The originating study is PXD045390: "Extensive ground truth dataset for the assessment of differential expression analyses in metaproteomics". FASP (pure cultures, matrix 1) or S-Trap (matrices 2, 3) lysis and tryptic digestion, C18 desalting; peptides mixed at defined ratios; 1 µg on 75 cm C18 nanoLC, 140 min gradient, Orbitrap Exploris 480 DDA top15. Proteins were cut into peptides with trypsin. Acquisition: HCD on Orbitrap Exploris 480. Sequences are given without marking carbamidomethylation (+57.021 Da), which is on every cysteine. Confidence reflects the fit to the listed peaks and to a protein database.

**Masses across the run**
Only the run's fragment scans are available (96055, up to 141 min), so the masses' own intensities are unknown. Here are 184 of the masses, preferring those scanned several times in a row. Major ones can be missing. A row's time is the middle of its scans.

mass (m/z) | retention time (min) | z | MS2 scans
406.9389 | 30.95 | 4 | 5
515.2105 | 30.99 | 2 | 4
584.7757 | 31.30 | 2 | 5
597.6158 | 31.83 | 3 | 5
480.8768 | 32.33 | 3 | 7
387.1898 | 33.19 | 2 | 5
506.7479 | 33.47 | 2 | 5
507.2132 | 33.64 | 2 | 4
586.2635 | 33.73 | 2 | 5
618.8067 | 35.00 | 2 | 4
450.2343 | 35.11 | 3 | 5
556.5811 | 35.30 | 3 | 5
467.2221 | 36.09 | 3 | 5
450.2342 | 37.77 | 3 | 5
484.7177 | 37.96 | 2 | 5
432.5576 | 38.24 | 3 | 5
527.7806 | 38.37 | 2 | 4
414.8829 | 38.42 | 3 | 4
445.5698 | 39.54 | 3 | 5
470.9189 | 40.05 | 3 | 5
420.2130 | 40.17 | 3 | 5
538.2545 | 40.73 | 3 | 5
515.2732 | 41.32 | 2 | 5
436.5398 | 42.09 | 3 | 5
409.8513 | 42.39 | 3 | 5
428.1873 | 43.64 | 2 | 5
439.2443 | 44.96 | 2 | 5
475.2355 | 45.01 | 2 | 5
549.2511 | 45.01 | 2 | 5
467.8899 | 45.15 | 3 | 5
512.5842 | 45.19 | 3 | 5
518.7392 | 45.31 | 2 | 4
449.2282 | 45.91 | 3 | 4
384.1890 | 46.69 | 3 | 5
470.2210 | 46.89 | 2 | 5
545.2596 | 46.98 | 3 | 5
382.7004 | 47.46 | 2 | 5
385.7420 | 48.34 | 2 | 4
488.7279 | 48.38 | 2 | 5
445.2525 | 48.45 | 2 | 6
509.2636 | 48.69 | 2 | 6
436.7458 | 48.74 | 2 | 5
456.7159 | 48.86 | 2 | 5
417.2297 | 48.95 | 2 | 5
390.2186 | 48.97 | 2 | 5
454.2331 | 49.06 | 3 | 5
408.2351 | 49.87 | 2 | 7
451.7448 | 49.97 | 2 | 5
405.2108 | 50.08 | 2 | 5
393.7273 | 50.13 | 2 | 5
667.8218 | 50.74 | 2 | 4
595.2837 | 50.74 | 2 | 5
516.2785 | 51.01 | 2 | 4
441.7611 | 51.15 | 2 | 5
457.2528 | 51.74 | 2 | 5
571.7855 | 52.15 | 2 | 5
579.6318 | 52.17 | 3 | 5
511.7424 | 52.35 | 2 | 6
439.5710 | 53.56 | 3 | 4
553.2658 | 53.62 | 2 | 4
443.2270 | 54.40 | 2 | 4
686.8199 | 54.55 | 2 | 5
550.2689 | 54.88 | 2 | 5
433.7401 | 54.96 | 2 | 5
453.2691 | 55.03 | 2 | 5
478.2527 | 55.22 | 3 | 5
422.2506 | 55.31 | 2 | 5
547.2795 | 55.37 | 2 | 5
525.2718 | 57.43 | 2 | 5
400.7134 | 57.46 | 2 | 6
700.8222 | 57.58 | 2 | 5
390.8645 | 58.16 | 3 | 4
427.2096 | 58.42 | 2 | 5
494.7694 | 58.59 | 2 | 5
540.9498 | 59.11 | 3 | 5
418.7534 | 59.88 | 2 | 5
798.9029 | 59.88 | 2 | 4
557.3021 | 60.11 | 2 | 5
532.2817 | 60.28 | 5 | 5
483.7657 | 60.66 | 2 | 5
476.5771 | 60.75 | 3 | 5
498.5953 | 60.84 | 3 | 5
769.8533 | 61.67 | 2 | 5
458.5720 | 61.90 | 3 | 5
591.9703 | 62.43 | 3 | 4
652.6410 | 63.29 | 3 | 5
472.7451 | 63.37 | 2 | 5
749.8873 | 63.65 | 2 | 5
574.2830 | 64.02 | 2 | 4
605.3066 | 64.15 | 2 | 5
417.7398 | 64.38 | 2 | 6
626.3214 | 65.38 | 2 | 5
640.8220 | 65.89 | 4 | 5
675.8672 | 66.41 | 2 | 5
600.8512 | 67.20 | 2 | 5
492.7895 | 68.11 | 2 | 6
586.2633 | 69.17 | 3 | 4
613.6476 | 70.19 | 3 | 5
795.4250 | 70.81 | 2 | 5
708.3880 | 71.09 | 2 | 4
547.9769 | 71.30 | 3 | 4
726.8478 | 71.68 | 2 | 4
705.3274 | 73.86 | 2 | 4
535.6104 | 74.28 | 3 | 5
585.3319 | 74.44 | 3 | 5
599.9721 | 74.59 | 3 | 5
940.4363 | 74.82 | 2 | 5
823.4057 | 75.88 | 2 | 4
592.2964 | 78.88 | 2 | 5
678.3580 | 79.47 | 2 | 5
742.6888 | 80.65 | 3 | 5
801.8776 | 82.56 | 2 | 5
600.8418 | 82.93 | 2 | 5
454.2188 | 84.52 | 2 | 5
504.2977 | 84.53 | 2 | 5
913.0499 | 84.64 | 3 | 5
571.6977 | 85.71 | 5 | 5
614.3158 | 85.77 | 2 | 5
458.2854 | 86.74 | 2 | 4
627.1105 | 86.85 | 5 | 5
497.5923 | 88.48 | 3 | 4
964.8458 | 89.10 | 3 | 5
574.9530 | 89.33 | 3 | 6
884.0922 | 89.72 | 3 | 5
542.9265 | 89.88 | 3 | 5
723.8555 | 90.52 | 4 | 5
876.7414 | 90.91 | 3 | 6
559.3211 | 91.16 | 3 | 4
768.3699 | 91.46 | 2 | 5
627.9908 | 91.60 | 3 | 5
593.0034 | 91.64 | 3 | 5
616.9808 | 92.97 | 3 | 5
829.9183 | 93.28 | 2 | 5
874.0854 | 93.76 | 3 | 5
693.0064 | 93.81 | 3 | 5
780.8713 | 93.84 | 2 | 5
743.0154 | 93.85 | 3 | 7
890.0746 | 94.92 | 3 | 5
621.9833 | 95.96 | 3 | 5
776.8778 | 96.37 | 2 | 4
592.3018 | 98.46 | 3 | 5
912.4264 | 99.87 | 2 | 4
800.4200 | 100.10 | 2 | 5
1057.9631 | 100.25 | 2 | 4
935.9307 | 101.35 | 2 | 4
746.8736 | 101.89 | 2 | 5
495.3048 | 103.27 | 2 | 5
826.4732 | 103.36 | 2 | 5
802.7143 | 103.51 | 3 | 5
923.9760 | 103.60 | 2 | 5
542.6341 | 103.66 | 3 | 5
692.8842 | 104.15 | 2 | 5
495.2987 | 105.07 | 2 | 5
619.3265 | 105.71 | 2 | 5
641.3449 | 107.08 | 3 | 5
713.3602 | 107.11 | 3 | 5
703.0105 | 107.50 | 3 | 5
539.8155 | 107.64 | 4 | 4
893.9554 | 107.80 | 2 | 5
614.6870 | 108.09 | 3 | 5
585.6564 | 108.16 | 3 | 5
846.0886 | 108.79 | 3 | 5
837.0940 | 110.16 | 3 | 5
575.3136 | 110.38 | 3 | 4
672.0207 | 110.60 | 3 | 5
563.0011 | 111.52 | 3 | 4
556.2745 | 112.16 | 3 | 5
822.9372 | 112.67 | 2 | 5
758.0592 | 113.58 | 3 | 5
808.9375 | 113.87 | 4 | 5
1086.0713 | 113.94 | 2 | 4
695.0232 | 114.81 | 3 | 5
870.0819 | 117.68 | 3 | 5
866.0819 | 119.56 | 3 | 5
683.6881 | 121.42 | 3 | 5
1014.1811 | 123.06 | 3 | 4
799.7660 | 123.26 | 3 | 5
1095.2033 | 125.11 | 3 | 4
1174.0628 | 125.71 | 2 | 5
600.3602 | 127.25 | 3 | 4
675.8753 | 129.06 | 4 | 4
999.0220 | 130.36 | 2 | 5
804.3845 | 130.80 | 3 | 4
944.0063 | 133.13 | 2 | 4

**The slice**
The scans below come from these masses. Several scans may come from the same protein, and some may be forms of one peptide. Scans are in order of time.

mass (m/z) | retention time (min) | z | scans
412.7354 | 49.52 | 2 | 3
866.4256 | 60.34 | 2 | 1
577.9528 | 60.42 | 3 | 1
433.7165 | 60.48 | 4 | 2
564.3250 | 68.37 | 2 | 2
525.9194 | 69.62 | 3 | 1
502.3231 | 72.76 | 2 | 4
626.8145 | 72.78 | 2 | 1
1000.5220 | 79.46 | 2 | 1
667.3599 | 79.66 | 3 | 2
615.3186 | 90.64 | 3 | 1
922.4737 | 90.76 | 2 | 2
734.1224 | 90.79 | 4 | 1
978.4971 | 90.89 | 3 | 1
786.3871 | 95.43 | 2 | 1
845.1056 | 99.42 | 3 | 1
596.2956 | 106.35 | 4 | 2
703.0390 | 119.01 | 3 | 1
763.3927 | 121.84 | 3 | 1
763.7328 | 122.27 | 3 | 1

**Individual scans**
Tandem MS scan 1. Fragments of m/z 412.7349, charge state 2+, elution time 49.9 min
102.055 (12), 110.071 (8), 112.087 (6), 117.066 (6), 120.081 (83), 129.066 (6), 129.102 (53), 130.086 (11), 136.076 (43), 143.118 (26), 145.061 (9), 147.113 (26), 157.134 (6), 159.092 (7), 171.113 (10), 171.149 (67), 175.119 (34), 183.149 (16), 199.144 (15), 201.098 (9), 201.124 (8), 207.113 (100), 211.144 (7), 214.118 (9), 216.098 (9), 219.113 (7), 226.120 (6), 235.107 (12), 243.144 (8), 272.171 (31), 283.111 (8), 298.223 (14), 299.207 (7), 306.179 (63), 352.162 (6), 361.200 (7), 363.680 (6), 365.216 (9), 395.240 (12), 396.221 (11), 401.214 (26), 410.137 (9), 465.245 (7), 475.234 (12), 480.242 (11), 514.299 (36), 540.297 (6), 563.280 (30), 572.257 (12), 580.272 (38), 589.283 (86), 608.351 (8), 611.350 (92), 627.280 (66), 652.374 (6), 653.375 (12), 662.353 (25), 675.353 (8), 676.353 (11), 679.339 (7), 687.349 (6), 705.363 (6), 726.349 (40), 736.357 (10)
First choice: GGVPIEPR
Confidence in the match: 98%
Alternative assignments: -
Source protein: Valine--tRNA ligase (valS, Q1MHN6, Rhizobium johnstonii)
Annotated peaks: 175.119: y1 +R, 272.171: y2 +P, 401.214: y3 +E, 514.299: y4 +I, 611.350: y5 +P, 306.179: y5^2+, 214.118: b3 +GGV, 102.055: imm. E, 112.087: imm. R-17
Another precursor seems to contribute: VVM(+15.99)DFAK [z=2] - 147.113: y1, 199.144: b2, 365.216: y3, 480.242: y4, 627.280: y5, 726.349: y6

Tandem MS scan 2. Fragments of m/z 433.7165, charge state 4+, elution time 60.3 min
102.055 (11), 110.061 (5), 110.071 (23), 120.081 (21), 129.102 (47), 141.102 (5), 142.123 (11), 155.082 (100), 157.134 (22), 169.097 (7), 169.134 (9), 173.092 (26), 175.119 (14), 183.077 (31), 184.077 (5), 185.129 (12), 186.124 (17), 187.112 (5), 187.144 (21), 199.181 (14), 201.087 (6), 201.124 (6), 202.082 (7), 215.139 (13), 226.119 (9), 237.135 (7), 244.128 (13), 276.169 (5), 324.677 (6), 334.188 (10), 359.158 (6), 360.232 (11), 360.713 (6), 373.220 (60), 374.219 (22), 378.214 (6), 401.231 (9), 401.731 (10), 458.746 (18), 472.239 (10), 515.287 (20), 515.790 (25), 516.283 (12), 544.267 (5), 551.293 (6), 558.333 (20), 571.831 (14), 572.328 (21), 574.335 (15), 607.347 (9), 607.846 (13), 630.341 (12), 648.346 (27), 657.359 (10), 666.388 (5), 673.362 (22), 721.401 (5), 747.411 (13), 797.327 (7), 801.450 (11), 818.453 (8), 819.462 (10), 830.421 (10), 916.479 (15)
First choice: ITPAHDFNDFDVGKR
Confidence in the match: 90%
Alternative assignments: -
Source protein: Valine--tRNA ligase (valS, Q1MHN6, Rhizobium johnstonii)
Annotated peaks: 175.119: y1 +R, 360.232: y3 +GK, 574.335: y5 +DV, 721.401: y6 +F, 215.139: b2 +IT, 187.144: a2, 110.071: imm. H, 120.081: imm. F
Another precursor seems to contribute: EAPVHLSNVAIIDKDGKPTR [z=5] - 201.087: b2, 276.169: y2, 373.220: y3, 558.333: y5, 673.362: y6, 916.479: y8

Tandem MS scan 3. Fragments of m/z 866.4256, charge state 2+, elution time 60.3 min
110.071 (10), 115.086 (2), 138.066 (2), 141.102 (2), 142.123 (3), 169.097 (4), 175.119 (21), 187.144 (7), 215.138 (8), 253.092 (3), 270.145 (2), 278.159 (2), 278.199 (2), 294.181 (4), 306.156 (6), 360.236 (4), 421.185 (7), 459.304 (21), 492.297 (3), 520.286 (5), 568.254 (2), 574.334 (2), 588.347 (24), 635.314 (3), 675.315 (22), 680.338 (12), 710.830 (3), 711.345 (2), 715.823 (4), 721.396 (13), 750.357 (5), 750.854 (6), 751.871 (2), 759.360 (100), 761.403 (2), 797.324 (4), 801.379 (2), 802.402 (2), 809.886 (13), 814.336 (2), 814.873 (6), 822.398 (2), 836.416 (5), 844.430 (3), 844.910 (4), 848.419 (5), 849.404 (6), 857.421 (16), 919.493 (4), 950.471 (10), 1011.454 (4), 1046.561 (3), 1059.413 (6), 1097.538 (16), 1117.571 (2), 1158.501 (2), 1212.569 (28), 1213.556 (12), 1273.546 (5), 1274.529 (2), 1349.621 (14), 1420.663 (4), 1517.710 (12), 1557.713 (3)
The same neutral mass as scan 2, in a different charge state and at about the same time. Shared peaks include scan 2's b2, y1, y3, y5 and y6.
First choice: ITPAHDFNDFDVGKR
Confidence in the match: 99%
Alternative assignments: -
Source protein: Valine--tRNA ligase (valS, Q1MHN6, Rhizobium johnstonii)
Annotated peaks: 175.119: y1 +R, 360.236: y3 +GK, 459.304: y4 +V, 574.334: y5 +D, 721.396: y6 +F, 836.416: y7 +D, 950.471: y8 +N, 1097.538: y9 +F, 1212.569: y10 +D, 1349.621: y11 +H, 675.315: y11^2+, 1420.663: y12 +A, 710.830: y12^2+, 1517.710: y13 +P, 759.360: y13^2+, 809.886: y14^2+ +T, 215.138: b2 +IT, 520.286: b5 +PAH, 635.314: b6 +D, 1011.454: b9 +FND, 1273.546: b11 +FD, 1557.713: b14 +VGK, 750.357: y13-18^2+, 750.854: y13-17^2+, 801.379: y14-17^2+, 294.181: b3-18, 187.144: a2, 857.421: parent-18^2+, 141.102: int PA-28, 169.097: int PA, 253.092: int HD, 270.145: int TPA, 306.156: int PAH, 421.185: int PAHD, 568.254: int PAHDF, 110.071: imm. H

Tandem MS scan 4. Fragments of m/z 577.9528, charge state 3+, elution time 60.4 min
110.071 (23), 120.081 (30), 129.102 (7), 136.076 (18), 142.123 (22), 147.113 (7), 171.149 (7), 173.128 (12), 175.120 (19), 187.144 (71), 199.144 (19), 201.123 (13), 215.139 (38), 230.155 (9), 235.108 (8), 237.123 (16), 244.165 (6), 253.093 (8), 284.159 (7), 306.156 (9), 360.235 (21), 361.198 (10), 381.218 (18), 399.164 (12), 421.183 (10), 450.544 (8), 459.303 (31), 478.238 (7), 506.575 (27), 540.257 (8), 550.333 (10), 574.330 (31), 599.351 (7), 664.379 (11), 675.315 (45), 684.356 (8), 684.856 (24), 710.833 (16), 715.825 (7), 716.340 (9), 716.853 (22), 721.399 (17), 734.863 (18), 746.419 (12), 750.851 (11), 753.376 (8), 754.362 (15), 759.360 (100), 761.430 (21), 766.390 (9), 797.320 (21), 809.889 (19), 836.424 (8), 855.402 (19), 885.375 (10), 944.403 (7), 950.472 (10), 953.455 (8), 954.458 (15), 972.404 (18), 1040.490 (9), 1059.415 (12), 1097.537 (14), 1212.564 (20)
The same neutral mass as scan 3, at another charge and at about the same time. The peaks in common include scan 3's y7, y8, y9, y10, y11^2+, y12^2+, y13^2+ and y14^2+.
First choice: ITPAHDFNDFDVGKR
Confidence in the match: 99%
Alternative assignments: -
Source protein: Valine--tRNA ligase (valS, Q1MHN6, Rhizobium johnstonii)
Annotated peaks: 175.120: y1 +R, 360.235: y3 +GK, 459.303: y4 +V, 230.155: y4^2+, 574.330: y5 +D, 721.399: y6 +F, 836.424: y7 +D, 950.472: y8 +N, 1097.537: y9 +F, 1212.564: y10 +D, 675.315: y11^2+ +H, 710.833: y12^2+ +A, 759.360: y13^2+ +P, 506.575: y13^3+, 809.889: y14^2+ +T, 540.257: y14^3+, 215.139: b2 +IT, 750.851: y13-17^2+, 187.144: a2, 253.093: int HD, 306.156: int PAH, 421.183: int PAHD, 110.071: imm. H, 120.081: imm. F
Another precursor seems to contribute: TYYRDDASPNYIVR [z=3] - 550.333: y4, 664.379: y5, 761.430: y6, 885.375: b7, 972.404: b8

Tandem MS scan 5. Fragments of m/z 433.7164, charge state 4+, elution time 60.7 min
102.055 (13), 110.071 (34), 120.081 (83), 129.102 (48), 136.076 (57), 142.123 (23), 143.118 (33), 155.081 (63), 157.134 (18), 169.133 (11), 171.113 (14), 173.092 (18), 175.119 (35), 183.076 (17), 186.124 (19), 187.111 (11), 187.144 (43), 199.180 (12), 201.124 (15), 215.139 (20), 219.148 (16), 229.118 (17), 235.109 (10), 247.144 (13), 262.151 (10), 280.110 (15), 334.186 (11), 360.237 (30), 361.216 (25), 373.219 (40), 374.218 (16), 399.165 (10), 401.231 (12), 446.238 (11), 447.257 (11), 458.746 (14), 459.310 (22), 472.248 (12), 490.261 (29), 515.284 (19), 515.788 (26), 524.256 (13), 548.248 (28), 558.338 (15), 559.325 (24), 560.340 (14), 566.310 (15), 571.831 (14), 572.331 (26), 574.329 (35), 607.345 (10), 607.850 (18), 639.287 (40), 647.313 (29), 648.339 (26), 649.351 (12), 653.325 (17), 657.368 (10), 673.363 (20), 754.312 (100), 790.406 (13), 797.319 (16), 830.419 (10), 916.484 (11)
The same neutral mass as scan 4, in a different charge state and at about the same time. Shared peaks include that scan's b2, y1, y3, y4 and y5.
First choice: ITPAHDFNDFDVGKR
Confidence in the match: 90%
Alternative assignments: -
Source protein: Valine--tRNA ligase (valS, Q1MHN6, Rhizobium johnstonii)
Annotated peaks: 175.119: y1 +R, 360.237: y3 +GK, 459.310: y4 +V, 574.329: y5 +D, 215.139: b2 +IT, 187.144: a2, 110.071: imm. H, 120.081: imm. F
Another precursor seems to contribute: EAPVHLSNVAIIDKDGKPTR [z=5] - 373.219: y3, 558.338: y5, 673.363: y6, 916.484: y8

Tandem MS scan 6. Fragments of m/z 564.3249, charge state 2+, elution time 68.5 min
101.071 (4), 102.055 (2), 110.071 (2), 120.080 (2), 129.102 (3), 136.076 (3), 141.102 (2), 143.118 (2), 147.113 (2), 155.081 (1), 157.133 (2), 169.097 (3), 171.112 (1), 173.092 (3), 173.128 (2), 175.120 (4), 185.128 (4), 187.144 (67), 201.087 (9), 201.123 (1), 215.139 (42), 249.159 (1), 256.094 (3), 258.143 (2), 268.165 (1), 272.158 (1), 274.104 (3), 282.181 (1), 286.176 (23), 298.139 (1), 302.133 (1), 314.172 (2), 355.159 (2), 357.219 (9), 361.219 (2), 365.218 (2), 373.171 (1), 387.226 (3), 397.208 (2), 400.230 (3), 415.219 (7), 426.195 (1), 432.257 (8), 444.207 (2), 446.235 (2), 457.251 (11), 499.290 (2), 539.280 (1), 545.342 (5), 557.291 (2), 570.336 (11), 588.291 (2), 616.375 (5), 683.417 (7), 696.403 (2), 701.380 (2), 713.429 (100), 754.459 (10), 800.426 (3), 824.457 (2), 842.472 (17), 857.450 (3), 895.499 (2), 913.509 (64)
First choice: TLAEPAIASVR
Confidence in the match: 99%
Alternative assignments: -
Source protein: Valine--tRNA ligase (valS, Q1MHN6, Rhizobium johnstonii)
Annotated peaks: 175.120: y1 +R, 361.219: y3 +SV, 432.257: y4 +A, 545.342: y5 +I, 616.375: y6 +A, 713.429: y7 +P, 357.219: y7^2+, 842.472: y8 +E, 913.509: y9 +A, 215.139: b2 +TL, 286.176: b3 +A, 415.219: b4 +E, 824.457: y8-18, 895.499: y9-18, 268.165: b3-18, 397.208: b4-18, 187.144: a2, 387.226: a4, 141.102: int PA-28, 157.133: int LA-28, 169.097: int PA, 173.092: int AE-28, 185.128: int LA, 201.087: int AE, 258.143: int ASV, 272.158: int IAS, 282.181: int PAI, 298.139: int AEP, 314.172: int LAE, 102.055: imm. E
Another precursor seems to contribute: GDTVAIIGPAGR [z=2] - 274.104: b3, 373.171: b4, 400.230: y4, 444.207: b5, 457.251: y5, 557.291: b6, 570.336: y6, 683.417: y7, 754.459: y8

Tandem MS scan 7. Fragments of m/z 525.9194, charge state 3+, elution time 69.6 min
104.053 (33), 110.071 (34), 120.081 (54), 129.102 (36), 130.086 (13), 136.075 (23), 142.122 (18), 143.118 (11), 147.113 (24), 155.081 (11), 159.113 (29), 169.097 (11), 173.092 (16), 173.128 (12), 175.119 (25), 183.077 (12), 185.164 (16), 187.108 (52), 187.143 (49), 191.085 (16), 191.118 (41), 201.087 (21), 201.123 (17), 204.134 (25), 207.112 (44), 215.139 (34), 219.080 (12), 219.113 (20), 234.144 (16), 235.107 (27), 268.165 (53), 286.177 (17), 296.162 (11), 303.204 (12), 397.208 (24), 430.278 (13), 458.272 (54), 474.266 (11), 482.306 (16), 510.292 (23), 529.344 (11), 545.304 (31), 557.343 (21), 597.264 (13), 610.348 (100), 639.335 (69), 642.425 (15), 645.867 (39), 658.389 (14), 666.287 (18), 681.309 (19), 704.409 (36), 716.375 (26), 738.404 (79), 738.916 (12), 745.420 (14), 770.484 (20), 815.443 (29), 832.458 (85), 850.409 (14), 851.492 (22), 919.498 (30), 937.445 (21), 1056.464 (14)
Against scan 5, this peptide measures about 156.10 Da lighter. Recurring here: scan 5's b2. Shifted by that mass: scan 5's y3 to 204.134 (y2 here), y4 to 303.204 (y3 here).
First choice: ITPAHDFNDFDVGK
Confidence in the match: 90%
Alternative assignments: -
Source protein: Valine--tRNA ligase (valS, Q1MHN6, Rhizobium johnstonii)
Annotated peaks: 147.113: y1 +K, 204.134: y2 +G, 303.204: y3 +V, 1056.464: y9, 597.264: y10^2+ +H, 681.309: y12^2+ +PA, 215.139: b2 +IT, 129.102: y1-18, 130.086: y1-17, 187.108: y2-17, 286.177: y3-17, 187.143: a2, 110.071: imm. H, 120.081: imm. F
Another precursor seems to contribute: MSGAFVPSVR [z=2] - 175.119: y1, 219.080: b2, 458.272: y4, 557.343: y5, 704.409: y6, 919.498: y9

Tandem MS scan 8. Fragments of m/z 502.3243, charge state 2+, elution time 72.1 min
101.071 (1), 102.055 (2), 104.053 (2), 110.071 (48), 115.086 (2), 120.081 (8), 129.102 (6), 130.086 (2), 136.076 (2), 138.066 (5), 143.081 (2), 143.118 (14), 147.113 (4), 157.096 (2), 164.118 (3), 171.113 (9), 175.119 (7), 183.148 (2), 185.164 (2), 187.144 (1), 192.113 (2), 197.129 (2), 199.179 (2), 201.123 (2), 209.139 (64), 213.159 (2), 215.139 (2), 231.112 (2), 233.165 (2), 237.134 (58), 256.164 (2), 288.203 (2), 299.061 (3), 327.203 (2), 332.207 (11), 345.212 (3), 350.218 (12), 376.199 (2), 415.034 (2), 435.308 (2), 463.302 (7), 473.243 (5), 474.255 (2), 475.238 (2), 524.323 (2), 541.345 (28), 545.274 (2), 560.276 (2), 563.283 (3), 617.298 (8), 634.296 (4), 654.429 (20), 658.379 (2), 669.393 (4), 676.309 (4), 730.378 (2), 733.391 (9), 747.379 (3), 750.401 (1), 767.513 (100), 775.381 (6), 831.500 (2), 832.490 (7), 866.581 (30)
First choice: HVILPIVGR
Confidence in the match: 99%
Alternative assignments: -
Source protein: Valine--tRNA ligase (valS, Q1MHN6, Rhizobium johnstonii)
Annotated peaks: 175.119: y1 +R, 541.345: y5, 654.429: y6 +L, 767.513: y7 +I, 866.581: y8 +V, 237.134: b2 +HV, 350.218: b3 +I, 463.302: b4 +L, 524.323: y5-17, 332.207: b3-18, 209.139: a2, 435.308: a4, 129.102: int VG-28, 157.096: int VG, 185.164: int VI-28, 213.159: int VI, 110.071: imm. H
Another precursor seems to contribute: GLVGIAM(+15.99)PTK [z=2] - 147.113: y1, 171.113: b2, 327.203: b4, 345.212: y3, 563.283: y5, 733.391: y7

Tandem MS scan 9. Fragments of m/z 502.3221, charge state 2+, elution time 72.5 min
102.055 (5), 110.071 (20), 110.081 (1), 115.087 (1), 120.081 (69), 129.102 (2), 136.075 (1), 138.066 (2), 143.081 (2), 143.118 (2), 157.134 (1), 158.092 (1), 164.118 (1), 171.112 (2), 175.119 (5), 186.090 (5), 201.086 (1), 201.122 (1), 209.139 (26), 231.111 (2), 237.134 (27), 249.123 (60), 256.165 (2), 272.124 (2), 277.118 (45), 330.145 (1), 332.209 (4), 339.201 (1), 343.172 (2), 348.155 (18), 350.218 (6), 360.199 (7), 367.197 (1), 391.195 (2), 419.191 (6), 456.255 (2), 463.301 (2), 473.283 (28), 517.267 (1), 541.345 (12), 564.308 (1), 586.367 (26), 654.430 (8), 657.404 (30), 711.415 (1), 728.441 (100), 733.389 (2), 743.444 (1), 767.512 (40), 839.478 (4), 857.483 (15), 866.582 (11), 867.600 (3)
Same precursor as scan 8 and at about the same time. The peaks in common include scan 8's b2, b3, b4, y1, y5, y6, y7 and y8.
First choice: HVILPIVGR
Confidence in the match: 99%
Alternative assignments: -
Source protein: Valine--tRNA ligase (valS, Q1MHN6, Rhizobium johnstonii)
Annotated peaks: 175.119: y1 +R, 541.345: y5, 654.430: y6 +L, 767.512: y7 +I, 866.582: y8 +V, 237.134: b2 +HV, 350.218: b3 +I, 463.301: b4 +L, 158.092: y1-17, 332.209: b3-18, 209.139: a2, 110.071: imm. H
Another precursor seems to contribute: FEAAILNAR [z=2] - 277.118: b2, 348.155: b3, 360.199: y3, 419.191: b4, 473.283: y4, 586.367: y5, 657.404: y6, 728.441: y7, 857.483: y8

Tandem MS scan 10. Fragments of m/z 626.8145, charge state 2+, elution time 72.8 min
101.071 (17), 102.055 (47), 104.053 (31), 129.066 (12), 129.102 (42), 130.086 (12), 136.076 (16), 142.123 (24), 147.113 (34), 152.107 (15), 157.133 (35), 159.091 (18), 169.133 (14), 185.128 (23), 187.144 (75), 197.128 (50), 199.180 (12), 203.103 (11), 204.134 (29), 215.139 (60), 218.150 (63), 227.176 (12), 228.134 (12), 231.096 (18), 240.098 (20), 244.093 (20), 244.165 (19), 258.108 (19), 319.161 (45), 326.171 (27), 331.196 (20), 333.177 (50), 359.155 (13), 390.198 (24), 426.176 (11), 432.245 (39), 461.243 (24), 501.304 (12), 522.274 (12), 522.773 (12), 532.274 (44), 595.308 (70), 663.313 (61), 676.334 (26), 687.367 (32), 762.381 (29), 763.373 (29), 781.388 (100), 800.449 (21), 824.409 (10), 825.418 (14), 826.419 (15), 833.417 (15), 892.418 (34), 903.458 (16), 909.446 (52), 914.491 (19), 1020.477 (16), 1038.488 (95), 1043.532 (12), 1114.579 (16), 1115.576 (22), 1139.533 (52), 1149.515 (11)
First choice: LTEQWYVDAK
Confidence in the match: 99%
Alternative assignments: -
Source protein: Valine--tRNA ligase (valS, Q1MHN6, Rhizobium johnstonii)
Annotated peaks: 147.113: y1 +K, 218.150: y2 +A, 333.177: y3 +D, 432.245: y4 +V, 595.308: y5 +Y, 781.388: y6 +W, 909.446: y7 +Q, 1038.488: y8 +E, 1139.533: y9 +T, 215.139: b2 +LT, 129.102: y1-18, 130.086: y1-17, 763.373: y6-18, 892.418: y7-17, 1020.477: y8-18, 197.128: b2-18, 326.171: b3-18, 187.144: a2, 203.103: int TE-28, 231.096: int TE, 240.098: int EQ-18, 258.108: int EQ, 359.155: int TEQ, 101.071: imm. Q, 102.055: imm. E, 136.076: imm. Y, 159.091: imm. W

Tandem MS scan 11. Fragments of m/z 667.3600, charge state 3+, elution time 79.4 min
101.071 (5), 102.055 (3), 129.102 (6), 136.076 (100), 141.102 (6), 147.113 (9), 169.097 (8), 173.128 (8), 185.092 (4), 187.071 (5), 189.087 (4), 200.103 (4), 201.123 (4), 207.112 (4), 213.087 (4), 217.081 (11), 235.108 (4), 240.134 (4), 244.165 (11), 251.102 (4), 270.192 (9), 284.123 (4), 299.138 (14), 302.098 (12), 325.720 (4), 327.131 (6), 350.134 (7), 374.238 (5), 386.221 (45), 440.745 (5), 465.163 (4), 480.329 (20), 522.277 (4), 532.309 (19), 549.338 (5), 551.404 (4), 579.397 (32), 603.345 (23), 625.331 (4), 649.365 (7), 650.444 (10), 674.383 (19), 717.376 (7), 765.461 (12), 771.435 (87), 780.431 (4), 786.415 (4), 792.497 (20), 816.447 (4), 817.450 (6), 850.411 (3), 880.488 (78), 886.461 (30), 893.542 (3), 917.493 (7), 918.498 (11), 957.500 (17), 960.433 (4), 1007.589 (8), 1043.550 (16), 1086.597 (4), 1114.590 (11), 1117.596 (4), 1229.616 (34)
First choice: RIPIVADDYADPAAGTGAVK
Confidence in the match: 90%
Alternative assignments: -
Source protein: Valine--tRNA ligase (valS, Q1MHN6, Rhizobium johnstonii)
Annotated peaks: 147.113: y1 +K, 374.238: y4 +GAV, 532.309: y6 +GT, 603.345: y7 +A, 674.383: y8 +A, 771.435: y9 +P, 386.221: y9^2+, 886.461: y10 +D, 957.500: y11 +A, 270.192: b2 +RI, 480.329: b4 +PI, 579.397: b5 +V, 325.720: b6^2+ +A, 765.461: b7 +D, 880.488: b8 +D, 440.745: b8^2+, 1043.550: b9 +Y, 522.277: b9^2+, 1114.590: b10 +A, 1229.616: b11 +D, 129.102: y1-18, 551.404: a5, 1086.597: a10, 141.102: int PA-28, 169.097: int PA, 185.092: int DP-28, 187.071: int AD, 200.103: int AAG, 207.112: int YA-28, 213.087: int DP, 235.108: int YA, 240.134: int PAA, 284.123: int ADP, 302.098: int ADD, 350.134: int DYA, 465.163: int ADDY, 136.076: imm. Y

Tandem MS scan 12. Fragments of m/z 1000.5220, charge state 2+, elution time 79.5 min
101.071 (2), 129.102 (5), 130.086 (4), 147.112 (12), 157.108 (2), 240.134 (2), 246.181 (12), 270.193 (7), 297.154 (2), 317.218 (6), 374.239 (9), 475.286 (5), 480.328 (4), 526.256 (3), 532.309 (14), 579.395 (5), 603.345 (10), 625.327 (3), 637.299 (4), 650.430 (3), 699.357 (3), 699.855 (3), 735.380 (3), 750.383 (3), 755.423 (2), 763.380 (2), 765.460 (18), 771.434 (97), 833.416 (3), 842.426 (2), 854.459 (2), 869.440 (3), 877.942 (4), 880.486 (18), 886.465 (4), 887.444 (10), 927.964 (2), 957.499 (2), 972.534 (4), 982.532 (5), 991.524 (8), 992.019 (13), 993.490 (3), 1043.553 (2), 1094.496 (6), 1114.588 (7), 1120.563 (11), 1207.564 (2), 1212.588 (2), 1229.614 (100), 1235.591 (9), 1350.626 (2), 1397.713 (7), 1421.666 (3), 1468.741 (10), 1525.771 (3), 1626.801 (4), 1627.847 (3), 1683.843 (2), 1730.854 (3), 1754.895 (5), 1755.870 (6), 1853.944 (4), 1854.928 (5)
Same neutral mass as scan 11, in a different charge state and at about the same time. Recurring here: scan 11's b11, y1, y4, y6, y7, y9, y10 and y11.
First choice: RIPIVADDYADPAAGTGAVK
Confidence in the match: 99%
Alternative assignments: -
Source protein: Valine--tRNA ligase (valS, Q1MHN6, Rhizobium johnstonii)
Annotated peaks: 147.112: y1 +K, 246.181: y2 +V, 317.218: y3 +A, 374.239: y4 +G, 475.286: y5 +T, 532.309: y6 +G, 603.345: y7 +A, 771.434: y9 +PA, 886.465: y10 +D, 957.499: y11 +A, 1120.563: y12 +Y, 1235.591: y13 +D, 1350.626: y14 +D, 1421.666: y15 +A, 1730.854: y18 +PIV, 270.193: b2 +RI, 480.328: b4 +PI, 579.395: b5 +V, 650.430: b6 +A, 765.460: b7 +D, 880.486: b8 +D, 1043.553: b9 +Y, 1114.588: b10 +A, 1229.614: b11 +D, 1397.713: b13 +PA, 699.357: b13^2+, 1468.741: b14 +A, 1525.771: b15 +G, 763.380: b15^2+, 1626.801: b16 +T, 1683.843: b17 +G, 842.426: b17^2+, 877.942: b18^2+ +A, 1853.944: b19 +V, 129.102: y1-18, 130.086: y1-17, 869.440: y10-17, 1212.588: b11-17, 833.416: b17-18^2+, 991.524: parent-18^2+, 992.019: parent-17^2+, 240.134: int PAA, 297.154: int PAAG, 699.855: b13^2+ isotope

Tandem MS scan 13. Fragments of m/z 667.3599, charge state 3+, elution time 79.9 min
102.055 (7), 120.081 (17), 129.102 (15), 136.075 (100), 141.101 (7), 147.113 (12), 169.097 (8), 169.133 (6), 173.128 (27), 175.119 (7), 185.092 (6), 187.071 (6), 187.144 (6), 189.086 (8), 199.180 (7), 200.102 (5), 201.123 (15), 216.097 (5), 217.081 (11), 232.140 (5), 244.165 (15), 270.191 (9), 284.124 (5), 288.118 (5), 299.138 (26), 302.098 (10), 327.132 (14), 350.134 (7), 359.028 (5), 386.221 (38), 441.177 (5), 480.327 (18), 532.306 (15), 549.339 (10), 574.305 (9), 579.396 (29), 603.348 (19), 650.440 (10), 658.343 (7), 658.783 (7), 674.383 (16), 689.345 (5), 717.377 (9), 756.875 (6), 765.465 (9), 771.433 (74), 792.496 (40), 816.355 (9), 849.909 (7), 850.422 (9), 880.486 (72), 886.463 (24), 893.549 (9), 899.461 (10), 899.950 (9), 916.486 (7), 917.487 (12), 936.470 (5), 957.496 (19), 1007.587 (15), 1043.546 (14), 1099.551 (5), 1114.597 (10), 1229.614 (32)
The same precursor as scan 11. The peaks in common include that scan's y1, y6, y7, y8, y9, y9^2+, y10 and y11.
First choice: RIPIVADDYADPAAGTGAVK
Confidence in the match: 90%
Alternative assignments: -
Source protein: Valine--tRNA ligase (valS, Q1MHN6, Rhizobium johnstonii)
Annotated peaks: 147.113: y1 +K, 532.306: y6, 603.348: y7 +A, 674.383: y8 +A, 771.433: y9 +P, 386.221: y9^2+, 886.463: y10 +D, 957.496: y11 +A, 270.191: b2 +RI, 480.327: b4 +PI, 579.396: b5 +V, 650.440: b6 +A, 765.465: b7 +D, 880.486: b8 +D, 1043.546: b9 +Y, 1114.597: b10 +A, 1229.614: b11 +D, 129.102: y1-18, 175.119: b3-18^2+, 141.101: int PA-28, 169.097: int PA, 187.071: int AD, 200.102: int AAG, 216.097: int GTG, 284.124: int ADP, 302.098: int ADD, 350.134: int DYA, 136.075: imm. Y
Another precursor seems to contribute: YYNTPPAIAVPK [z=2] - 244.165: y2, 327.132: b2, 441.177: b3, 792.496: y8, 893.549: y9, 1007.587: y10

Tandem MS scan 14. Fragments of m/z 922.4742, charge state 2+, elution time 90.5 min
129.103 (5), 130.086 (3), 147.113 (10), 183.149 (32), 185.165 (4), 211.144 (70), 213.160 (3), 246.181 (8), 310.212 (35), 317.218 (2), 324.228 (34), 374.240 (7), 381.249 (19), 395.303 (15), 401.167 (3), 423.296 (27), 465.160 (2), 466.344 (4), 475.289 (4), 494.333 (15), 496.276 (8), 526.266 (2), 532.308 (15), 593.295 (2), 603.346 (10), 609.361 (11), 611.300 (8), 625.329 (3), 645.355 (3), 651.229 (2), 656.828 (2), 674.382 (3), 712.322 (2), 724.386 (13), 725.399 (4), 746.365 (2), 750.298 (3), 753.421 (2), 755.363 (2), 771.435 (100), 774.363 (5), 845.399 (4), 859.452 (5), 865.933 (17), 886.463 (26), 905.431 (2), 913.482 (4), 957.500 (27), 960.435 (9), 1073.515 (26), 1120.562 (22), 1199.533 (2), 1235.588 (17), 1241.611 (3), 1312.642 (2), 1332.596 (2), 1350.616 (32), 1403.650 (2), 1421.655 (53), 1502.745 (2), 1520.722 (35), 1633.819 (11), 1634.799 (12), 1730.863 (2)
Against scan 12, this peptide measures about 156.10 Da lighter. Recurring here: that scan's y9, y10, y11, y12, y13, y14, y15 and y18. Shifted by that mass: that scan's b4 to 324.228 (b3 here), b5 to 423.296 (b4 here), b6 to 494.333 (b5 here), b7 to 609.361 (b6 here), b8 to 724.386 (b7 here).
First choice: IPIVADDYADPAAGTGAVK
Confidence in the match: 99%
Alternative assignments: -
Source protein: Valine--tRNA ligase (valS, Q1MHN6, Rhizobium johnstonii)
Annotated peaks: 147.113: y1 +K, 246.181: y2 +V, 317.218: y3 +A, 374.240: y4 +G, 475.289: y5 +T, 532.308: y6 +G, 603.346: y7 +A, 674.382: y8 +A, 771.435: y9 +P, 886.463: y10 +D, 957.500: y11 +A, 1120.562: y12 +Y, 1235.588: y13 +D, 1350.616: y14 +D, 1421.655: y15 +A, 1520.722: y16 +V, 1633.819: y17 +I, 1730.863: y18 +P, 865.933: y18^2+, 211.144: b2 +IP, 324.228: b3 +I, 423.296: b4 +V, 494.333: b5 +A, 609.361: b6 +D, 724.386: b7 +D, 1073.515: b10 +YAD, 1241.611: b12 +PA, 1312.642: b13 +A, 129.103: y1-18, 130.086: y1-17, 753.421: y9-18, 1332.596: y14-18, 1403.650: y15-18, 183.149: a2, 395.303: a4, 185.165: int IV-28, 213.160: int IV, 310.212: int PIV, 381.249: int PIVA, 401.167: int VADD, 465.160: int ADDY, 496.276: int PIVAD, 611.300: int PIVADD

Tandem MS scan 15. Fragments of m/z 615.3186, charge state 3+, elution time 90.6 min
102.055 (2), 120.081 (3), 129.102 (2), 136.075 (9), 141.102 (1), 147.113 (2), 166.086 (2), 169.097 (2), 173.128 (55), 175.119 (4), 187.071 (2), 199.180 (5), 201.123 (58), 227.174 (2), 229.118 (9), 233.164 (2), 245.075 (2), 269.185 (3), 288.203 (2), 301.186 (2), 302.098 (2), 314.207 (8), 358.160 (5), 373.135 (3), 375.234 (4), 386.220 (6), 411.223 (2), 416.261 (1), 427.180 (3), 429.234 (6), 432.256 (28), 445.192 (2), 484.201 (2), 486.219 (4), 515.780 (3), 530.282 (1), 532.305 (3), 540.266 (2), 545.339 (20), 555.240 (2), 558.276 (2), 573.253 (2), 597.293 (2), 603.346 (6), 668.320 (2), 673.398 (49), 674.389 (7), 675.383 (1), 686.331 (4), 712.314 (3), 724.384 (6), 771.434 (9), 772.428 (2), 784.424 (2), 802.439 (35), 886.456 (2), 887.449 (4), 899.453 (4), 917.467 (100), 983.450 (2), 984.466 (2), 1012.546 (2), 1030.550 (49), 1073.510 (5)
Same neutral mass as scan 14, at another charge and at about the same time. Shared peaks include scan 14's b7, b10, y1, y6, y7, y8, y9 and y10.
First choice: IPIVADDYADPAAGTGAVK
Confidence in the match: 90%
Alternative assignments: -
Source protein: Valine--tRNA ligase (valS, Q1MHN6, Rhizobium johnstonii)
Annotated peaks: 147.113: y1 +K, 532.305: y6, 603.346: y7 +A, 674.389: y8 +A, 771.434: y9 +P, 386.220: y9^2+, 886.456: y10 +D, 724.384: b7, 887.449: b8 +Y, 1073.510: b10 +AD, 129.102: y1-18, 136.075: imm. Y
Another precursor seems to contribute: SLIDEGAIGSLR [z=2] - 175.119: y1, 201.123: b2, 288.203: y2, 314.207: b3, 375.234: y3, 429.234: b4, 432.256: y4, 545.339: y5, 558.276: b5, 673.398: y7, 686.331: b7, 802.439: y8, 917.467: y9, 1030.550: y10

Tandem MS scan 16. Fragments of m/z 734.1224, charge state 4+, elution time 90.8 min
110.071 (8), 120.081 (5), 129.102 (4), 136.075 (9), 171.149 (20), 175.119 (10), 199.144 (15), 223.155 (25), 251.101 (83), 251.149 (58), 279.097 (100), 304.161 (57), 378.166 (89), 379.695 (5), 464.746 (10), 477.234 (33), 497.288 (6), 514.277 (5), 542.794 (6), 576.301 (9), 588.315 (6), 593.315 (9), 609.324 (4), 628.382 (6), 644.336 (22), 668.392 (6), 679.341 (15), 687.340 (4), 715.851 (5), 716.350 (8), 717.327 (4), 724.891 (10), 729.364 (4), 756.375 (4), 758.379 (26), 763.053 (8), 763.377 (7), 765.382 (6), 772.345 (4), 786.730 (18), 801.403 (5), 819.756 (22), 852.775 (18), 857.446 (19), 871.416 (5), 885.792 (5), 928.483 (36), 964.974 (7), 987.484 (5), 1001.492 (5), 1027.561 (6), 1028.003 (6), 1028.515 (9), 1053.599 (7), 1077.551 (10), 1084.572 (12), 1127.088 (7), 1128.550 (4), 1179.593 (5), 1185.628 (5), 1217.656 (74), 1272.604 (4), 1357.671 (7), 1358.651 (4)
First choice: DYVVVATTRPETMLGDTGVAVNPKDER
Confidence in the match: 99%
Alternative assignments: -
Source protein: Valine--tRNA ligase (valS, Q1MHN6, Rhizobium johnstonii)
Annotated peaks: 175.119: y1 +R, 304.161: y2 +E, 644.336: y5 +PKD, 758.379: y6 +N, 379.695: y6^2+, 857.446: y7 +V, 928.483: y8 +A, 464.746: y8^2+, 1027.561: y9 +V, 514.277: y9^2+, 1084.572: y10 +G, 542.794: y10^2+, 1185.628: y11 +T, 593.315: y11^2+, 1357.671: y13 +GD, 679.341: y13^2+, 801.403: y15^2+ +ML, 964.974: y18^2+ +PET, 729.364: y20^3+ +TR, 763.053: y21^3+ +T, 1179.593: y22^2+ +A, 786.730: y22^3+, 819.756: y23^3+ +V, 852.775: y24^3+ +V, 885.792: y25^3+ +V, 279.097: b2 +DY, 378.166: b3 +V, 477.234: b4 +V, 576.301: b5 +V, 251.101: a2, 171.149: int VV-28, 199.144: int VV, 136.075: imm. Y

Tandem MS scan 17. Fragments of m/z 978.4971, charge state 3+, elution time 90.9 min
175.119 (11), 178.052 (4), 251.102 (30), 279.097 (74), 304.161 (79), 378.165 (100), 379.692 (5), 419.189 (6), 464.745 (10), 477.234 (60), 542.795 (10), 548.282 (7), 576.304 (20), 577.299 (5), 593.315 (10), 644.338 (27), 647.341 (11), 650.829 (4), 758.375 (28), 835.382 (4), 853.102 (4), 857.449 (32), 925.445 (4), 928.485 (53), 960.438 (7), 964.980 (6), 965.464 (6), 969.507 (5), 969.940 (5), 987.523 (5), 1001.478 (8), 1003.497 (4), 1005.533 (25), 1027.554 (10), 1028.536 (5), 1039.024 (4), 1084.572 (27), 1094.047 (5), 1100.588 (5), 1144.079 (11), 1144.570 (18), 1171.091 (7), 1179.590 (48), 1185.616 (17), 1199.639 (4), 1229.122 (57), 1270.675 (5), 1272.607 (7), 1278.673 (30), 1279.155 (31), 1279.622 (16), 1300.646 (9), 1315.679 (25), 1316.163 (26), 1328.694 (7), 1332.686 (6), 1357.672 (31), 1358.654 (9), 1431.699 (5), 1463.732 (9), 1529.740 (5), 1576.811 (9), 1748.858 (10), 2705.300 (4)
The same neutral mass as scan 16, in a different charge state and at about the same time. The peaks in common include that scan's y9, y10, y10^2+, y11, y11^2+, y13, y18^2+ and y22^2+.
First choice: DYVVVATTRPETMLGDTGVAVNPKDER
Confidence in the match: 99%
Alternative assignments: -
Source protein: Valine--tRNA ligase (valS, Q1MHN6, Rhizobium johnstonii)
Annotated peaks: 175.119: y1 +R, 304.161: y2 +E, 419.189: y3 +D, 644.338: y5 +PK, 758.375: y6 +N, 379.692: y6^2+, 857.449: y7 +V, 928.485: y8 +A, 464.745: y8^2+, 1027.554: y9 +V, 1084.572: y10 +G, 542.795: y10^2+, 1185.616: y11 +T, 593.315: y11^2+, 1300.646: y12 +D, 650.829: y12^2+, 1357.672: y13 +G, 964.980: y18^2+, 1144.079: y21^2+ +TTR, 1179.590: y22^2+ +A, 1229.122: y23^2+ +V, 1278.673: y24^2+ +V, 279.097: b2 +DY, 378.165: b3 +V, 477.234: b4 +V, 576.304: b5 +V, 647.341: b6 +A, 1005.533: b9 +TTR, 1332.686: b12 +PET, 1463.732: b13 +M, 1576.811: b14 +L, 1748.858: b16 +GD, 925.445: b17^2+ +T, 1003.497: b19^2+ +GV, 1039.024: b20^2+ +A, 1315.679: b25^2+, 1171.091: y22-17^2+, 987.523: b9-18, 251.102: a2

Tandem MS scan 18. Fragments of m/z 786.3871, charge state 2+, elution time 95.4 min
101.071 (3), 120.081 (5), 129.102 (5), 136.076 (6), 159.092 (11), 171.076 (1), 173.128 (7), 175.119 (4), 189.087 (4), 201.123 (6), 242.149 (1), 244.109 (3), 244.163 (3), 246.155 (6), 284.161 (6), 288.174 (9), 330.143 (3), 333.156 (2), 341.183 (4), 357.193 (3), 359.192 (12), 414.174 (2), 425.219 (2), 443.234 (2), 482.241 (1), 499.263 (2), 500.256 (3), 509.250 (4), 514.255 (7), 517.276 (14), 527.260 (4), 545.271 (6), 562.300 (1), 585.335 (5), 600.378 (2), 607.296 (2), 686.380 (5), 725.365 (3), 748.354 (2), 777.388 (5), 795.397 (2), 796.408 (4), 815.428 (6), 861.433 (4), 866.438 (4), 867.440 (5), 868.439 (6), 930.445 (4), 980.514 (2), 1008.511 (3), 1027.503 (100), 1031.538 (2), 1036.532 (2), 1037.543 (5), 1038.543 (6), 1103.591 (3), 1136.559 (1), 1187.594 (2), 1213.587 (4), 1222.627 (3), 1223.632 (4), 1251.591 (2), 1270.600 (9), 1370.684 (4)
First choice: STLGWPDETPELAR
Confidence in the match: 99%
Alternative assignments: -
Source protein: Valine--tRNA ligase (valS, Q1MHN6, Rhizobium johnstonii)
Annotated peaks: 175.119: y1 +R, 246.155: y2 +A, 585.335: y5 +PEL, 686.380: y6 +T, 815.428: y7 +E, 930.445: y8 +D, 1027.503: y9 +P, 514.255: y9^2+, 1213.587: y10 +W, 607.296: y10^2+, 1270.600: y11 +G, 189.087: b2 +ST, 359.192: b4 +LG, 545.271: b5 +W, 171.076: b2-18, 284.161: b3-18, 341.183: b4-18, 527.260: b5-18, 517.276: a5, 777.388: parent-18^2+, 244.109: int GW, 357.193: int LGW, 159.092: imm. W

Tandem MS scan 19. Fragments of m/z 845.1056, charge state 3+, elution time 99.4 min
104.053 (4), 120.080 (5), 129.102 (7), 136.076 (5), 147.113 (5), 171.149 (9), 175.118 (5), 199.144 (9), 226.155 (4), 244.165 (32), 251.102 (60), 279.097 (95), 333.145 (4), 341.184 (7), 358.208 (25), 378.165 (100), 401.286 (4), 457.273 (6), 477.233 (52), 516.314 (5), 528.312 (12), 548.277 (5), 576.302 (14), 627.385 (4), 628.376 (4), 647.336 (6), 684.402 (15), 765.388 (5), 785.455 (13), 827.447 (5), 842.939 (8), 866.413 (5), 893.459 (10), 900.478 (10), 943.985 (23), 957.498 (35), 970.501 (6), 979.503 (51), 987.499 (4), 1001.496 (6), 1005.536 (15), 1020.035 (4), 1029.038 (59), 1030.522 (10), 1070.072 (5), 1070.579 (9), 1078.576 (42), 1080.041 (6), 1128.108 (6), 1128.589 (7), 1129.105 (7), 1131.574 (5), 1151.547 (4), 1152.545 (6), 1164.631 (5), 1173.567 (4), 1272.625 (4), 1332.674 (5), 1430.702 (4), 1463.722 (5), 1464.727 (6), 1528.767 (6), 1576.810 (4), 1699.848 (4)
Relative to scan 16, this peptide measures about 400.17 Da lighter. Recurring here: scan 16's b2, b3, b4 and b5. Moved by the same mass: scan 16's y5 to 244.165 (y2 here), y6 to 358.208 (y3 here), y7 to 457.273 (y4 here), y8 to 528.312 (y5 here), y9 to 627.385 (y6 here).
First choice: DYVVVATTRPETMLGDTGVAVNPK
Confidence in the match: 99%
Alternative assignments: -
Source protein: Valine--tRNA ligase (valS, Q1MHN6, Rhizobium johnstonii)
Annotated peaks: 147.113: y1 +K, 244.165: y2 +P, 358.208: y3 +N, 457.273: y4 +V, 528.312: y5 +A, 627.385: y6 +V, 684.402: y7 +G, 785.455: y8 +T, 900.478: y9 +D, 957.498: y10 +G, 1070.579: y11 +L, 1528.767: y15, 842.939: y16^2+ +R, 893.459: y17^2+ +T, 943.985: y18^2+ +T, 979.503: y19^2+ +A, 1029.038: y20^2+ +V, 1078.576: y21^2+ +V, 1128.108: y22^2+ +V, 279.097: b2 +DY, 378.165: b3 +V, 477.233: b4 +V, 576.302: b5 +V, 647.336: b6 +A, 1005.536: b9 +TTR, 1332.674: b12 +PET, 1463.722: b13 +M, 1576.810: b14 +L, 129.102: y1-18, 226.155: y2-18, 341.184: y3-17, 970.501: y19-18^2+, 1020.035: y20-18^2+, 866.413: b16-17^2+, 1080.041: b21-17^2+, 251.102: a2, 171.149: int VV-28, 199.144: int VV, 104.053: imm. M, 136.076: imm. Y, 1464.727: b13 isotope

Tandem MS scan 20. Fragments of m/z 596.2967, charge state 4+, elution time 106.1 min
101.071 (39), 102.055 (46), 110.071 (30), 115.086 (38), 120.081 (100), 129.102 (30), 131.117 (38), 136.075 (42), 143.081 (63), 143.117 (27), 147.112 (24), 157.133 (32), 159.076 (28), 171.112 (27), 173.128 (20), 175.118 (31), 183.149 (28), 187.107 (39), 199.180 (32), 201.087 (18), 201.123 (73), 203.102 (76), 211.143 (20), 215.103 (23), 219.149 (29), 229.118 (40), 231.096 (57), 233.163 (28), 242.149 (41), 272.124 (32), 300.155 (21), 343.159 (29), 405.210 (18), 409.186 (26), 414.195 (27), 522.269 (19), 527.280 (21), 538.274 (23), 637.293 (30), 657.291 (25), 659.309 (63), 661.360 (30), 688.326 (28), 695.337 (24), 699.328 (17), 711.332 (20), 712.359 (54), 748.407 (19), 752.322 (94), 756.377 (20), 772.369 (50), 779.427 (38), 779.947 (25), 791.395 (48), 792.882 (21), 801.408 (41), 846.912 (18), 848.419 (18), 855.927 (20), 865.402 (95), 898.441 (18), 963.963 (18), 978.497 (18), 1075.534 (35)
First choice: TEEEALQAAIQHYLSHEGPMK
Confidence in the match: 60%
Alternative assignments: -
Source protein: Valine--tRNA ligase (valS, Q1MHN6, Rhizobium johnstonii), if the peptide is right
Annotated peaks: 147.112: y1 +K, 898.441: y8, 300.155: y8^3+, 791.395: y14^2+, 231.096: b2 +TE, 129.102: y1-18, 846.912: y15-17^2+, 203.102: a2, 101.071: imm. Q, 102.055: imm. E, 110.071: imm. H, 136.075: imm. Y
Another precursor seems to contribute: AAEAAIANPLLDDISM(+15.99)R [z=3] - 143.081: b2, 175.118: y1, 272.124: b3, 343.159: b4, 409.186: y3, 414.195: b5, 522.269: y4, 527.280: b6, 637.293: y5, 712.359: b8, 752.322: y6, 865.402: y7, 978.497: y8

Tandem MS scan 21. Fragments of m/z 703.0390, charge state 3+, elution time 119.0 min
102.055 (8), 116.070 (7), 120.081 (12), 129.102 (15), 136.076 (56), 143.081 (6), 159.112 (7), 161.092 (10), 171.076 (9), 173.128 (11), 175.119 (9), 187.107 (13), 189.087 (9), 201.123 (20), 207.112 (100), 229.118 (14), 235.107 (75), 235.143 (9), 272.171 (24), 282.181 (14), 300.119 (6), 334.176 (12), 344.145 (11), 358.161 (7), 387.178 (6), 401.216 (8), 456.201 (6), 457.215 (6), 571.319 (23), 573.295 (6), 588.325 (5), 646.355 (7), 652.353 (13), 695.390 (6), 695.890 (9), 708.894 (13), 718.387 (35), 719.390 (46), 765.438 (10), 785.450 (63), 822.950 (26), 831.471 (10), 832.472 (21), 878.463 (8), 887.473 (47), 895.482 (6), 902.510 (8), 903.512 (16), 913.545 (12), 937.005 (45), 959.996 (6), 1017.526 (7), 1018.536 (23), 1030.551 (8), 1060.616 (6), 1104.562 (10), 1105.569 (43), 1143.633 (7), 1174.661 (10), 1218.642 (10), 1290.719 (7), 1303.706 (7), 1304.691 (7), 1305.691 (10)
First choice: AYVEDLLENFKPGEILTR
Confidence in the match: 99%
Alternative assignments: -
Source protein: Valine--tRNA ligase (valS, Q1MHN6, Rhizobium johnstonii)
Annotated peaks: 175.119: y1 +R, 785.450: y7, 913.545: y8 +K, 1060.616: y9 +F, 1174.661: y10 +N, 1303.706: y11 +E, 652.353: y11^2+, 708.894: y12^2+ +L, 765.438: y13^2+ +L, 822.950: y14^2+ +D, 887.473: y15^2+ +E, 937.005: y16^2+ +V, 1018.536: y17^2+ +Y, 235.107: b2 +AY, 334.176: b3 +V, 878.463: y15-18^2+, 207.112: a2, 201.123: int VE-28, 229.118: int VE, 344.145: int VED, 358.161: int EDL, 102.055: imm. E, 120.081: imm. F, 136.076: imm. Y
Another precursor seems to contribute: VSLSDAIFGLEPR [z=2] - 187.107: b2, 272.171: y2, 401.216: y3, 571.319: y5, 718.387: y6, 831.471: y7, 902.510: y8, 1104.562: y10, 1304.691: y12

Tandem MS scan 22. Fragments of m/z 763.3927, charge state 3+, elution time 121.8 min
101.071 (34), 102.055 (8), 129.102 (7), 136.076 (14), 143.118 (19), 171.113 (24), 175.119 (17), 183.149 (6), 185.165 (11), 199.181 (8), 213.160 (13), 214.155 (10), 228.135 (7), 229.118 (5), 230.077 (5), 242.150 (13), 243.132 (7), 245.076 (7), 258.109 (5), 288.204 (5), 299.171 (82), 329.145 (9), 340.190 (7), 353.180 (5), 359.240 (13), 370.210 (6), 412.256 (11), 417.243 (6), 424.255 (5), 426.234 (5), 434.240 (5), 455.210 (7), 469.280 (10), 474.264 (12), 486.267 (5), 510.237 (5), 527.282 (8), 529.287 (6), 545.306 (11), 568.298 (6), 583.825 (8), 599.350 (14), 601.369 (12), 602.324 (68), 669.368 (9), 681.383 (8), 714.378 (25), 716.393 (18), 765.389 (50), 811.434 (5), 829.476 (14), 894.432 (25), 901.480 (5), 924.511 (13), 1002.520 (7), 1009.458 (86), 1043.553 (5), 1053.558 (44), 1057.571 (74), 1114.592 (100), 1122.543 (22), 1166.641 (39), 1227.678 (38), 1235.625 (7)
First choice: SKGNVIDPLELIDEYGADALR
Confidence in the match: 99%
Alternative assignments: -
Source protein: Valine--tRNA ligase (valS, Q1MHN6, Rhizobium johnstonii)
Annotated peaks: 175.119: y1 +R, 288.204: y2 +L, 359.240: y3 +A, 474.264: y4 +D, 545.306: y5 +A, 602.324: y6 +G, 765.389: y7 +Y, 894.432: y8 +E, 1009.458: y9 +D, 1122.543: y10 +I, 1235.625: y11 +L, 486.267: b5, 599.350: b6 +I, 714.378: b7 +D, 811.434: b8 +P, 924.511: b9 +L, 1053.558: b10 +E, 527.282: b10^2+, 1166.641: b11 +L, 583.825: b11^2+, 185.165: int VI-28, 213.160: int VI, 229.118: int ID, 243.132: int LE, 245.076: int DE, 258.109: int ADA, 681.383: int PLELID, 102.055: imm. E, 136.076: imm. Y
Another precursor seems to contribute: AVQLGPMLDAILER [z=2] - 171.113: b2, 299.171: b3, 412.256: b4, 417.243: y3, 469.280: b5, 601.369: y5, 716.393: y6, 829.476: y7, 1057.571: y9, 1114.592: y10, 1227.678: y11

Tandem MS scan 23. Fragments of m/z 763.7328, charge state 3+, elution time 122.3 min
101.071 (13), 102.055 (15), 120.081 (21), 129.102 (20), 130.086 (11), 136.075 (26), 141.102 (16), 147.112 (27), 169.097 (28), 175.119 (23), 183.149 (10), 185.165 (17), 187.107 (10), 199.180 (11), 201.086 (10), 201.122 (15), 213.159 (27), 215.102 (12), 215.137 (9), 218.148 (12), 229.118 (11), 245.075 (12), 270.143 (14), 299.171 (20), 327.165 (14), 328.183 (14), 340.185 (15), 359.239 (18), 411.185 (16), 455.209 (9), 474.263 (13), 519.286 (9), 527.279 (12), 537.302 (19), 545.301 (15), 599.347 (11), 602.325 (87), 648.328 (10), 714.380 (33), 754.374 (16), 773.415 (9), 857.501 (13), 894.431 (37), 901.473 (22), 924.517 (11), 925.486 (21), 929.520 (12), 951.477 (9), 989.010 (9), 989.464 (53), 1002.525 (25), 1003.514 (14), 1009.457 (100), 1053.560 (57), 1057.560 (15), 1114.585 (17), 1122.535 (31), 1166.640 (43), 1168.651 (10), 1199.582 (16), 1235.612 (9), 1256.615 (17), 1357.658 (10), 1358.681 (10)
First choice: SKGNVIDPLELIDEYGADALR isolated at M+1
Confidence in the match: 99%
Alternative assignments: -
Source protein: Valine--tRNA ligase (valS, Q1MHN6, Rhizobium johnstonii)
Annotated peaks: 175.119: y1 +R, 359.239: y3 +AL, 474.263: y4 +D, 545.301: y5 +A, 602.325: y6 +G, 894.431: y8 +EY, 1009.457: y9 +D, 1122.535: y10 +I, 1235.612: y11 +L, 599.347: b6, 714.380: b7 +D, 924.517: b9 +PL, 1053.560: b10 +E, 527.279: b10^2+, 1166.640: b11 +L, 185.165: int VI-28, 201.122: int ID-28, 213.159: int VI, 229.118: int ID, 245.075: int DE, 340.185: int PLE, 102.055: imm. E, 136.075: imm. Y

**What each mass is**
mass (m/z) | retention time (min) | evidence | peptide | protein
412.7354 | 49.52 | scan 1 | GGVPIEPR | valS
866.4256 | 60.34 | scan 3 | ITPAHDFNDFDVGKR | valS
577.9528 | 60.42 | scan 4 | ITPAHDFNDFDVGKR | valS
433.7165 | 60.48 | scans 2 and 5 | ITPAHDFNDFDVGKR | valS
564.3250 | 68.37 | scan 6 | TLAEPAIASVR | valS
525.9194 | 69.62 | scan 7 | ITPAHDFNDFDVGK | valS
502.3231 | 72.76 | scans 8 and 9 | HVILPIVGR | valS
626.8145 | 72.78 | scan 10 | LTEQWYVDAK | valS
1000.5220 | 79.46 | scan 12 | RIPIVADDYADPAAGTGAVK | valS
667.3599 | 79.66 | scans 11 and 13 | RIPIVADDYADPAAGTGAVK | valS
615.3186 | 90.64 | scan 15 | IPIVADDYADPAAGTGAVK | valS
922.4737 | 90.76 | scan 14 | IPIVADDYADPAAGTGAVK | valS
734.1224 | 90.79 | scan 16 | DYVVVATTRPETMLGDTGVAVNPKDER | valS
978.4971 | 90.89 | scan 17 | DYVVVATTRPETMLGDTGVAVNPKDER | valS
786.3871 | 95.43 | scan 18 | STLGWPDETPELAR | valS
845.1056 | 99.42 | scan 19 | DYVVVATTRPETMLGDTGVAVNPK | valS
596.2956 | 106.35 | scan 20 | TEEEALQAAIQHYLSHEGPMK (uncertain) | valS, if the peptide is right
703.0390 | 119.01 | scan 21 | AYVEDLLENFKPGEILTR | valS
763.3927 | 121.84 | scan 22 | SKGNVIDPLELIDEYGADALR | valS
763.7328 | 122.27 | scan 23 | SKGNVIDPLELIDEYGADALR isolated at M+1 | valS

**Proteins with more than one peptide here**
- Scans 1, 2, 3, 4, 5, 6, 7, 8, 9, 10, 11, 12, 13, 14, 15, 16, 17, 18, 19, 21, 22 and 23: 13 peptides of Valine--tRNA ligase (valS, Q1MHN6, Rhizobium johnstonii). These scans cover residues 232-258, 266-309, 387-415, 488-505, 522-535 and 595-615 of its 947 residues. Scan 20 may belong here too.